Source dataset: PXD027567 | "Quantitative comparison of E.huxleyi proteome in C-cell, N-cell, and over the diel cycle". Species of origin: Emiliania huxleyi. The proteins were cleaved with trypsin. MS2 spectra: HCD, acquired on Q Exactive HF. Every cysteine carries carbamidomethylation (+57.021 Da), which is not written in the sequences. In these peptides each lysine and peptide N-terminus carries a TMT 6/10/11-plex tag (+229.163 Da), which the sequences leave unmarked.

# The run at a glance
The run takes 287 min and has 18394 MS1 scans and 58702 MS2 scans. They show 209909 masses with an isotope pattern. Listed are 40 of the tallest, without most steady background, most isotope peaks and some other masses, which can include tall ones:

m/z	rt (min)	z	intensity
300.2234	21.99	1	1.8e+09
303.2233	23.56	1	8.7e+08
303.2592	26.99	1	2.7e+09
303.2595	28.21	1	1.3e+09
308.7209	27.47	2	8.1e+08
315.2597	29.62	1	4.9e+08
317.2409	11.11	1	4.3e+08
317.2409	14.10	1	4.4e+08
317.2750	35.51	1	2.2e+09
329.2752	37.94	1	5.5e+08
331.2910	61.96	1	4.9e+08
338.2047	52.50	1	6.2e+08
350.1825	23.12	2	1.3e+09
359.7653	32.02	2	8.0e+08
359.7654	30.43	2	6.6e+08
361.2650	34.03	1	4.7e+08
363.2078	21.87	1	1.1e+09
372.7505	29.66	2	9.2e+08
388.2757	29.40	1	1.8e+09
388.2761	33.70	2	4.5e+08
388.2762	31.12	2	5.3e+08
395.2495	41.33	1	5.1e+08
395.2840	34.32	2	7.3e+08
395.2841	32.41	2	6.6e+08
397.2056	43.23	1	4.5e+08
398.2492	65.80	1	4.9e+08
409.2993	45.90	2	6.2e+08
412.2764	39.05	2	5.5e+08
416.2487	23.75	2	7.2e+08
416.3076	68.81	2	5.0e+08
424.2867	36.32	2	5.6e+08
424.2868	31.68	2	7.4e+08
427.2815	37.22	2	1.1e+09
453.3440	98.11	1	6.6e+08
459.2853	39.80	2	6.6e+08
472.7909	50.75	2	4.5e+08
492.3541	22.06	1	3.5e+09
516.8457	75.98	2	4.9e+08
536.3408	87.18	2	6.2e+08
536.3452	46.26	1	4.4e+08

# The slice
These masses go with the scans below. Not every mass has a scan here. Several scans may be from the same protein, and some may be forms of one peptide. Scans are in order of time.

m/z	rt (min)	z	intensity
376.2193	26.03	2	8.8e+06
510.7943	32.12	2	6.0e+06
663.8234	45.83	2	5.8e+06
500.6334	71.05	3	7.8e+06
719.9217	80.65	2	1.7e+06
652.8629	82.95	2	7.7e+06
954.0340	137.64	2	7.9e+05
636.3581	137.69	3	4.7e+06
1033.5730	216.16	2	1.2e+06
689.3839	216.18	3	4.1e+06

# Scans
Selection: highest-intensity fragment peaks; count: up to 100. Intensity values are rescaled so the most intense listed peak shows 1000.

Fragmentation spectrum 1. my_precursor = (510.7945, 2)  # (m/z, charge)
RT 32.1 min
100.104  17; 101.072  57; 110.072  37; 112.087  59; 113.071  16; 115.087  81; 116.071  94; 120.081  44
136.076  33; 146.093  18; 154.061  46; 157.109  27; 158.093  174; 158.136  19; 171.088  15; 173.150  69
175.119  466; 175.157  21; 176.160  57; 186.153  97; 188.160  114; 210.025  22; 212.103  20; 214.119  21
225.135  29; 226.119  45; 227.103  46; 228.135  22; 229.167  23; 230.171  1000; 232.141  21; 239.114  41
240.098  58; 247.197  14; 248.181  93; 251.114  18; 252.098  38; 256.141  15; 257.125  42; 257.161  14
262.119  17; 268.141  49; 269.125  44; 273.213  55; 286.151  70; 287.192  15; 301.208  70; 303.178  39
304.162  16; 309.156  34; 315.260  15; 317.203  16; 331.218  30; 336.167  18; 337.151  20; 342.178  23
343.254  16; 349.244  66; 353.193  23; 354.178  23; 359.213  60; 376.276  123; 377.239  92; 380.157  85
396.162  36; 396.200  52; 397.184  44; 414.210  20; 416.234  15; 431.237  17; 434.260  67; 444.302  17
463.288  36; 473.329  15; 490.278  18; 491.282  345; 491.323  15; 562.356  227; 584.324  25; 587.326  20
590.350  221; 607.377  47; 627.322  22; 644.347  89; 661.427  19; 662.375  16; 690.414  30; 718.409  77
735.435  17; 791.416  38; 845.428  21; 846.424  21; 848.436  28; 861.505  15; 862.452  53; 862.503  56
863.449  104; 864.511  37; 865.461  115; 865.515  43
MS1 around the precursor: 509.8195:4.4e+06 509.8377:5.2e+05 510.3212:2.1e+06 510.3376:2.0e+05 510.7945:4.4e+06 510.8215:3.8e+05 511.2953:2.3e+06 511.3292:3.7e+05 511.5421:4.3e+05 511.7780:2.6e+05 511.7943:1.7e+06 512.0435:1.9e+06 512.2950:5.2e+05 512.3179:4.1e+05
Peak labels: 175.119 = y1 +R | 303.178 = y2 +Q | 431.237 = y3 +Q | 587.326 = y5 +GV | 644.347 = y6 +G | 377.239 = b1 +F | 434.260 = b2 +G | 491.282 = b3 +G | 590.350 = b4 +V | 718.409 = b5 +Q | 157.109 = y1-H2O | 158.093 = y1-NH3 | 286.151 = y2-NH3 | 414.210 = y3-NH3 | 627.322 = y6-NH3 | 349.244 = a1 | 463.288 = a3 | 562.356 = a4 | 690.414 = a5 | 214.119 = int GGV | 342.178 = int GGVQ | 101.072 = imm Q | 112.087 = imm R-NH3 | 120.081 = imm F | 230.171 = tag ion
Putative peptide: FGGVQQR
P(correct): 0.98
Protein: Prohibitin (EMIHUDRAFT_435143, R1EXU2)

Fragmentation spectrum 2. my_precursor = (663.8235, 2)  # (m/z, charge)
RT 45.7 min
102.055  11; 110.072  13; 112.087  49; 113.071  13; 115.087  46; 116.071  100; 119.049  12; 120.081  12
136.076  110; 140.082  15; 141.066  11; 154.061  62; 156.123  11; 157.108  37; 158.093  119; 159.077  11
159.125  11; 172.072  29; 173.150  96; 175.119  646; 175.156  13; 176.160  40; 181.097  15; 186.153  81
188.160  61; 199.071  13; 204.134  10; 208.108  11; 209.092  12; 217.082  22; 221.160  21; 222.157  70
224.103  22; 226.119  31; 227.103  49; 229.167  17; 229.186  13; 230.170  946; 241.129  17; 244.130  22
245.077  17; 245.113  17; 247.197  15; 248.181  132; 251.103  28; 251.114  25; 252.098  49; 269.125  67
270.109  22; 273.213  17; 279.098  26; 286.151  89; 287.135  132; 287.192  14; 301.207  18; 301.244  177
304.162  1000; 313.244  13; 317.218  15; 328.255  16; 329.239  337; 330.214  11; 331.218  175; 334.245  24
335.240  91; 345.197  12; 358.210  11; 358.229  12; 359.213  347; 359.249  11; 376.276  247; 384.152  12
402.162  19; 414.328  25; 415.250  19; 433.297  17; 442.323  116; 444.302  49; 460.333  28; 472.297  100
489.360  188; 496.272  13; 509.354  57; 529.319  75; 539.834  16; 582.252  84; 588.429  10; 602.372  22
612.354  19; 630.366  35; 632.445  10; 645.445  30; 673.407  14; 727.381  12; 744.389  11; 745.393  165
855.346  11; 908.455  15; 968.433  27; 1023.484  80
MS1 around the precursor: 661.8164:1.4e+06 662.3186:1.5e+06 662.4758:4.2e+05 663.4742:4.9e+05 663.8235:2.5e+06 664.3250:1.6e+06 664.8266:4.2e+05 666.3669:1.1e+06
Peak labels: 175.119 = y1 +R | 304.162 = y2 +E | 582.252 = y4 +YD | 855.346 = y7 +GTD | 968.433 = y8 +L | 359.213 = b1 +E | 472.297 = b2 +L | 529.319 = b3 +G | 630.366 = b4 +T | 745.393 = b5 +D | 908.455 = b6 +Y | 1023.484 = b7 +D | 157.108 = y1-H2O | 158.093 = y1-NH3 | 286.151 = y2-H2O | 287.135 = y2-NH3 | 402.162 = y3-NH3 | 612.354 = b4-H2O | 727.381 = b5-H2O | 331.218 = a1 | 444.302 = a2 | 602.372 = a4 | 141.066 = int GT-H2O | 159.077 = int GT | 199.071 = int TD-H2O | 217.082 = int TD | 245.077 = int DE | 251.103 = int DY-CO | 279.098 = int DY | 102.055 = imm E | 112.087 = imm R-NH3 | 136.076 = imm Y | 230.170 = tag ion
Putative peptide: ELGTDYDER
P(correct): 0.99
Protein: Prohibitin (EMIHUDRAFT_435143, R1EXU2)

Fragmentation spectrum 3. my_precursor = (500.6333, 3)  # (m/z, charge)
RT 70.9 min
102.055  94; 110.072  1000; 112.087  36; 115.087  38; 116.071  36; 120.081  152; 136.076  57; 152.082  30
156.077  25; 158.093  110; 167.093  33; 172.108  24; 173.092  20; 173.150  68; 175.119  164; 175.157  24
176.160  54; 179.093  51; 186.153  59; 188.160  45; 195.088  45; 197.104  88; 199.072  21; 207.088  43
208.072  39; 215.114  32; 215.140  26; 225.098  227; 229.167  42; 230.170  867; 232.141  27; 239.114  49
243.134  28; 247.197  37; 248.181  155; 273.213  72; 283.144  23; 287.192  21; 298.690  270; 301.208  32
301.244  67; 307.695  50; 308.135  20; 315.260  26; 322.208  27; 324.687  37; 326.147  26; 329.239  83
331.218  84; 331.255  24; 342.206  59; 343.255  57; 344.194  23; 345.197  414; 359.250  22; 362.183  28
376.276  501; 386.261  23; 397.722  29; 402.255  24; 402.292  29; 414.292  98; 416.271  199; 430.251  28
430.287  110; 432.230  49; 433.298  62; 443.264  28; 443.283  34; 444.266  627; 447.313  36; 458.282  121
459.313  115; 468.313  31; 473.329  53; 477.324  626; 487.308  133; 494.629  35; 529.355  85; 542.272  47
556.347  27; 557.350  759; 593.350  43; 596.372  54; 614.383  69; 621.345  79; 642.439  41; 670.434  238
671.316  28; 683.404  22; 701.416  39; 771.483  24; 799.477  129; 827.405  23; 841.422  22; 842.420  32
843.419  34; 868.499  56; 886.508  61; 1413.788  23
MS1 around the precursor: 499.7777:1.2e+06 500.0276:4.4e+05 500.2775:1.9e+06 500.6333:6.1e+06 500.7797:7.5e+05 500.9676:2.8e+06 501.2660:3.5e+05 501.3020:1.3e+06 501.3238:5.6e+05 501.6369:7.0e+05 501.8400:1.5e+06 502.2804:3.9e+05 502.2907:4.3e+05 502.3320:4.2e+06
Peak labels: 376.276 = y1 +K | 477.324 = y2 +T | 614.383 = y3 +H | 307.695 = y3 2+ | 701.416 = y4 +S | 345.197 = b1 +D | 444.266 = b2 +V | 557.350 = b3 +L | 670.434 = b4 +L | 799.477 = b5 +E | 886.508 = b6 +S | 359.250 = y1-NH3 | 459.313 = y2-H2O | 596.372 = y3-H2O | 298.690 = y3-H2O 2+ | 683.404 = y4-H2O | 342.206 = y4-H2O 2+ | 868.499 = b6-H2O | 416.271 = a2 | 529.355 = a3 | 642.439 = a4 | 771.483 = a5 | 494.629 = precursor-H2O 3+ | 197.104 = int SH-CO | 207.088 = int SH-H2O | 215.140 = int LE-CO | 225.098 = int SH | 239.114 = int HT | 243.134 = int LE | 308.135 = int SHT-H2O | 326.147 = int SHT | 102.055 = imm E | 110.072 = imm H | 230.170 = tag ion
Putative peptide: DVLLESHTK
P(correct): 0.99
Protein: Prohibitin (EMIHUDRAFT_435143, R1EXU2)

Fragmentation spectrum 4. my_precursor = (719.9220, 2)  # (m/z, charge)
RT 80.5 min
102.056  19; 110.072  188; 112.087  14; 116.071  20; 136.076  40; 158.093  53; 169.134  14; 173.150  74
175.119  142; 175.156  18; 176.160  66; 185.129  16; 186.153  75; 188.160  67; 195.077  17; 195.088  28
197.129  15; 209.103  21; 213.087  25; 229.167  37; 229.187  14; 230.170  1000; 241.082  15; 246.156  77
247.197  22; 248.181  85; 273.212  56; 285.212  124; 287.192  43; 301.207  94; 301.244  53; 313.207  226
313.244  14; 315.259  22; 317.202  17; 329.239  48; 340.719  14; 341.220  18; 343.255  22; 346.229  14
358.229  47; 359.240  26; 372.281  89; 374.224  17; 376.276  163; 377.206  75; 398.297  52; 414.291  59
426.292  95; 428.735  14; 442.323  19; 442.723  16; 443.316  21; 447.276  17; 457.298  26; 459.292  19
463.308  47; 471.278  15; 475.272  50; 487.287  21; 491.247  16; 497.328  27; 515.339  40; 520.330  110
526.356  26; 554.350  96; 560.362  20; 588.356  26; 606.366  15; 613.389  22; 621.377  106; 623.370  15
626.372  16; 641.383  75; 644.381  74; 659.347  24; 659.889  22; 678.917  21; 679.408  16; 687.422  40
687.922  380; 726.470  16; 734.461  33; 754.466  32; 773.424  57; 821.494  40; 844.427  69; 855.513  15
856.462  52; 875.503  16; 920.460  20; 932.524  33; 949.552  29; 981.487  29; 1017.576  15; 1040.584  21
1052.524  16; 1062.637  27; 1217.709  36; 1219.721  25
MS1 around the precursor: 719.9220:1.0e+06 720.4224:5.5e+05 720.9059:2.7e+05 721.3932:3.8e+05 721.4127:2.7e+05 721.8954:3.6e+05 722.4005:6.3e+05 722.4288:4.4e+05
Peak labels: 376.276 = y1 +K | 463.308 = y2 +S | 520.330 = y3 +G | 621.377 = y4 +T | 734.461 = y5 +L | 821.494 = y6 +S | 949.552 = y7 +Q | 1062.637 = y8 +I | 377.206 = b1 +M(ox) | 932.524 = y7-NH3 | 426.292 = b2-CH4SO | 554.350 = b3-CH4SO | 641.383 = b4-CH4SO | 754.466 = b5-CH4SO | 855.513 = b6-CH4SO | 687.922 = precursor-CH4SO 2+ | 230.170 = tag ion
Putative peptide: M(ox)IQSLTGSK
P(correct): 0.90
Protein: Prohibitin (EMIHUDRAFT_435143, R1EXU2)

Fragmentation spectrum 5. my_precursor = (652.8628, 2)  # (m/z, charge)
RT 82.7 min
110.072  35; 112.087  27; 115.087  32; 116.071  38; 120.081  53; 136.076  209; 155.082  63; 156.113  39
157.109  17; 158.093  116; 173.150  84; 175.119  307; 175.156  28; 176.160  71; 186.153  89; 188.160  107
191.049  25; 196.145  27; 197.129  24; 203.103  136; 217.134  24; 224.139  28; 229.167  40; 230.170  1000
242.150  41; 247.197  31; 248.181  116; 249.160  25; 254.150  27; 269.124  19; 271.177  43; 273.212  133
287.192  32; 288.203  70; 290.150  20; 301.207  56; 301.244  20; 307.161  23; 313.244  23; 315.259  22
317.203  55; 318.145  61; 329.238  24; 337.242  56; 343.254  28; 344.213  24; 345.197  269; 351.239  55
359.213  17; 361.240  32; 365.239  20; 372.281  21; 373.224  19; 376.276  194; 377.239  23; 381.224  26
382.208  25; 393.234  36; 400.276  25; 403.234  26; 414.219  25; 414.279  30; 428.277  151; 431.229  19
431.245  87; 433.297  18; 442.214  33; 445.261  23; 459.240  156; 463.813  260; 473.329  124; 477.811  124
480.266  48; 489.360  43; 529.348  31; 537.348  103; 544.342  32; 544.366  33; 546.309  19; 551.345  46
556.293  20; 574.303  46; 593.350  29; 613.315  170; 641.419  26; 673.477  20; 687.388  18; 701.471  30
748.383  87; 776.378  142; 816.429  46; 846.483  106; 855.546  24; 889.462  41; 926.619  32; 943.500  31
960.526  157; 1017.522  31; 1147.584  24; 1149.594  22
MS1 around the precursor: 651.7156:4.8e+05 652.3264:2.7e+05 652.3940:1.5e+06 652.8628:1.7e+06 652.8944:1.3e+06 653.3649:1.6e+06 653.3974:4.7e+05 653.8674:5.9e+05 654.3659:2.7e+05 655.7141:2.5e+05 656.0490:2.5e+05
Peak labels: 175.119 = y1 +R | 288.203 = y2 +L | 529.348 = y4 +IQ | 846.483 = y7 +PGY | 960.526 = y8 +N | 345.197 = b1 +D | 459.240 = b2 +N | 556.293 = b3 +P | 613.315 = b4 +G | 776.378 = b5 +Y | 889.462 = b6 +I | 1017.522 = b7 +Q | 157.109 = y1-H2O | 158.093 = y1-NH3 | 271.177 = y2-NH3 | 943.500 = y8-NH3 | 442.214 = b2-NH3 | 317.203 = a1 | 431.245 = a2 | 748.383 = a5 | 269.124 = int NPG | 318.145 = int PGY | 431.229 = int PGYI | 112.087 = imm R-NH3 | 136.076 = imm Y | 230.170 = tag ion
Putative peptide: DNPGYIQLR
P(correct): 0.99
Protein: Prohibitin (EMIHUDRAFT_435143, R1EXU2)

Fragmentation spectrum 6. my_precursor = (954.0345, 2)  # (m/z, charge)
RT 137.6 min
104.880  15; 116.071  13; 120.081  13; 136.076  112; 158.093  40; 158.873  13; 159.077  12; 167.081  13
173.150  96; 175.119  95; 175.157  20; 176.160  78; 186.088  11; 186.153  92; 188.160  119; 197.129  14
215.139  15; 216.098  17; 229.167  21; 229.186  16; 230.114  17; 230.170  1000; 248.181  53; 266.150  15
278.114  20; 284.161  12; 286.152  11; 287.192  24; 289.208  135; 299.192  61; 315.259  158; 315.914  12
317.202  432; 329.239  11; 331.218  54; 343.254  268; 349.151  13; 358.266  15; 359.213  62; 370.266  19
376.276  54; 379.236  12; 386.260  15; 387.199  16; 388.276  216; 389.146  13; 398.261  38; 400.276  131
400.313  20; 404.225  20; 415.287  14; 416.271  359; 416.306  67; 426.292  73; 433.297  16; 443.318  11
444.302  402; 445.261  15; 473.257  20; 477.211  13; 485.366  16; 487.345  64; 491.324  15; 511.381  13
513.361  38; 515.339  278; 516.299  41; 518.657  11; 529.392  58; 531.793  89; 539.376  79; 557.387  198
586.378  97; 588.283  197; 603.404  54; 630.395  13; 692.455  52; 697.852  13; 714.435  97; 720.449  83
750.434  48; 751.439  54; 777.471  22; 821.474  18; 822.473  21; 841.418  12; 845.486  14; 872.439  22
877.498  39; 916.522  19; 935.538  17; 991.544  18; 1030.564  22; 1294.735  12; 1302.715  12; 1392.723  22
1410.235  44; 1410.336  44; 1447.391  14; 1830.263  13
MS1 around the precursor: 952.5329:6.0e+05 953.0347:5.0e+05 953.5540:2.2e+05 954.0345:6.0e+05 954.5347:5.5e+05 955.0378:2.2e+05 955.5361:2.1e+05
Peak labels: 175.119 = y1 +R | 404.225 = y3 +TQ | 630.395 = y5 +LI | 845.486 = y7 +SQ | 916.522 = y8 +A | 1030.564 = y9 +N | 1392.723 = y12 +AQY | 317.202 = b1 +S | 416.271 = b2 +V | 515.339 = b3 +V | 586.378 = b4 +A | 714.435 = b5 +Q | 877.498 = b6 +Y | 991.544 = b7 +N | 158.093 = y1-NH3 | 286.152 = y2-NH3 | 387.199 = y3-NH3 | 398.261 = b2-H2O | 289.208 = a1 | 388.276 = a2 | 487.345 = a3 | 349.151 = int YNA | 477.211 = int AQYN | 136.076 = imm Y | 230.170 = tag ion
Putative peptide: SVVAQYNASQLITQR
P(correct): 0.99
Protein: Prohibitin (EMIHUDRAFT_435143, R1EXU2)

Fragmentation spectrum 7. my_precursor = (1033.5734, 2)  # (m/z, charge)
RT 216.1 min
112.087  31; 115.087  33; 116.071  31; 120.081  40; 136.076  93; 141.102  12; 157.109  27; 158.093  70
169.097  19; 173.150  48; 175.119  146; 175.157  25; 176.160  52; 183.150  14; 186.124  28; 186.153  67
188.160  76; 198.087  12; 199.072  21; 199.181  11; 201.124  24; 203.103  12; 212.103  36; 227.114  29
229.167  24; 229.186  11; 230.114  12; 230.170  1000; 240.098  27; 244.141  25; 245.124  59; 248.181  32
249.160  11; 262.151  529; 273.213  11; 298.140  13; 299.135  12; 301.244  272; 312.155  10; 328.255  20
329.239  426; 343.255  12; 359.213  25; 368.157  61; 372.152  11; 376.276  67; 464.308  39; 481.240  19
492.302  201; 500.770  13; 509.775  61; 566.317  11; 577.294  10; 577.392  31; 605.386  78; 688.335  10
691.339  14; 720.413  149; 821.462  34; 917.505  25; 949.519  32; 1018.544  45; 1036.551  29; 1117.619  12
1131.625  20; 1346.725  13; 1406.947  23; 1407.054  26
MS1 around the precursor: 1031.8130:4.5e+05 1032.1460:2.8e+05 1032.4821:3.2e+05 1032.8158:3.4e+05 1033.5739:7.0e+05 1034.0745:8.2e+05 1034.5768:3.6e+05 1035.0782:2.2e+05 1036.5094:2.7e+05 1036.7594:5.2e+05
Peak labels: 175.119 = y1 +R | 262.151 = y2 +S | 577.294 = y5 +VTD | 691.339 = y6 +N | 917.505 = y8 +LL | 1117.619 = y10 +SL | 1346.725 = y12 +TQ | 329.239 = b1 +V | 492.302 = b2 +Y | 605.386 = b3 +L | 720.413 = b4 +D | 821.462 = b5 +T | 949.519 = b6 +Q | 1036.551 = b7 +S | 157.109 = y1-H2O | 158.093 = y1-NH3 | 244.141 = y2-H2O | 245.124 = y2-NH3 | 1018.544 = b7-H2O | 1131.625 = b8-H2O | 301.244 = a1 | 464.308 = a2 | 577.392 = a3 | 201.124 = int SL | 212.103 = int TQ-H2O | 230.114 = int TQ | 112.087 = imm R-NH3 | 136.076 = imm Y | 230.170 = tag ion
Putative peptide: VYLDTQSLLLNVTDSR
P(correct): 0.99
Protein: Prohibitin (EMIHUDRAFT_435143, R1EXU2)

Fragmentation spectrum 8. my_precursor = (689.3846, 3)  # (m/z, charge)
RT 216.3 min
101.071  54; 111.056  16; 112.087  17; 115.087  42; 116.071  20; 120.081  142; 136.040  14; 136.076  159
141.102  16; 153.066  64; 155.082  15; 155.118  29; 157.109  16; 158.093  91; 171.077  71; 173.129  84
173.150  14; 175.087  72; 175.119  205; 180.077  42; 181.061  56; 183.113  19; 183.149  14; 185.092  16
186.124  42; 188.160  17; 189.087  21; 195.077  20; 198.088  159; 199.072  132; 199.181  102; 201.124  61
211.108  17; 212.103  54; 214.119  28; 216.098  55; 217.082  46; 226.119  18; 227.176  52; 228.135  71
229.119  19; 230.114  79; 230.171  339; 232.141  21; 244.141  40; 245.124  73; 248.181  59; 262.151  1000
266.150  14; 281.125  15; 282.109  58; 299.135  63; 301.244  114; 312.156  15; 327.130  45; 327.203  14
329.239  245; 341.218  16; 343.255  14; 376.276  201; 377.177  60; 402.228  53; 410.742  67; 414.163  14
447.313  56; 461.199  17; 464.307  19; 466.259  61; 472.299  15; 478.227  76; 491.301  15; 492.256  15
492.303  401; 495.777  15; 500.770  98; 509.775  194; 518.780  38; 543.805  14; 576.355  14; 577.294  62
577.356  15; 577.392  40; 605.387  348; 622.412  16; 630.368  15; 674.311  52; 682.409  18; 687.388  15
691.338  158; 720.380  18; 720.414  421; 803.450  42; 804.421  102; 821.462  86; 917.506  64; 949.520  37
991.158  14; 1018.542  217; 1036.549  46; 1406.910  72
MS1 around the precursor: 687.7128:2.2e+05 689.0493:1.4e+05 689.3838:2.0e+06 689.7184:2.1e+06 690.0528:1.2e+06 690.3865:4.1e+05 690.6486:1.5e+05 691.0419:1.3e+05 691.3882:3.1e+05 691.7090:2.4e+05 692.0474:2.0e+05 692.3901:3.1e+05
Same neutral mass as scan 7, at another charge and at about the same time. Shared peaks include scan 7's b5, b6, b7, y1, y2, y5, y6 and y8.
Peak labels: 175.119 = y1 +R | 262.151 = y2 +S | 377.177 = y3 +D | 478.227 = y4 +T | 577.294 = y5 +V | 691.338 = y6 +N | 804.421 = y7 +L | 917.506 = y8 +L | 329.239 = b1 +V | 492.303 = b2 +Y | 605.387 = b3 +L | 720.414 = b4 +D | 821.462 = b5 +T | 949.520 = b6 +Q | 1036.549 = b7 +S | 157.109 = y1-H2O | 158.093 = y1-NH3 | 244.141 = y2-H2O | 245.124 = y2-NH3 | 461.199 = y4-NH3 | 674.311 = y6-NH3 | 803.450 = b5-H2O | 1018.542 = b7-H2O | 301.244 = a1 | 464.307 = a2 | 577.392 = a3 | 173.129 = int SL-CO | 183.113 = int SL-H2O | 186.124 = int NV-CO | 189.087 = int DT-CO | 198.088 = int QS-H2O | 199.072 = int DT-H2O | 199.181 = int LL-CO | 201.124 = int SL | 212.103 = int TQ-H2O | 214.119 = int NV | 216.098 = int QS | 217.082 = int DT | 227.176 = int LL | 228.135 = int LN | 229.119 = int LD | 230.114 = int TQ | 327.203 = int LNV | 341.218 = int LLN | 101.071 = imm Q | 112.087 = imm R-NH3 | 136.076 = imm Y | 230.171 = tag ion
Putative peptide: VYLDTQSLLLNVTDSR
P(correct): 0.99
Protein: Prohibitin (EMIHUDRAFT_435143, R1EXU2)

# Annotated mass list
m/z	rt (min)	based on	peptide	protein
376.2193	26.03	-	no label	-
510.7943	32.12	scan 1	FGGVQQR	Prohibitin (R1EXU2)
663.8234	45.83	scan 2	ELGTDYDER	Prohibitin (R1EXU2)
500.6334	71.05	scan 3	DVLLESHTK	Prohibitin (R1EXU2)
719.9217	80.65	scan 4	M(ox)IQSLTGSK	Prohibitin (R1EXU2)
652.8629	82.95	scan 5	DNPGYIQLR	Prohibitin (R1EXU2)
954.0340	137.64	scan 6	SVVAQYNASQLITQR	Prohibitin (R1EXU2)
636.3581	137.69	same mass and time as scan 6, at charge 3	SVVAQYNASQLITQR	Prohibitin (R1EXU2)
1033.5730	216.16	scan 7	VYLDTQSLLLNVTDSR	Prohibitin (R1EXU2)
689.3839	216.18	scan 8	VYLDTQSLLLNVTDSR	Prohibitin (R1EXU2)

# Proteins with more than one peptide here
- Scans 1, 2, 3, 4, 5, 6, 7 and 8: 7 peptides of Prohibitin (EMIHUDRAFT_435143, R1EXU2). These scans cover residues 60-66, 93-101, 127-135, 147-161, 248-256 and 275-299 of its 301 residues.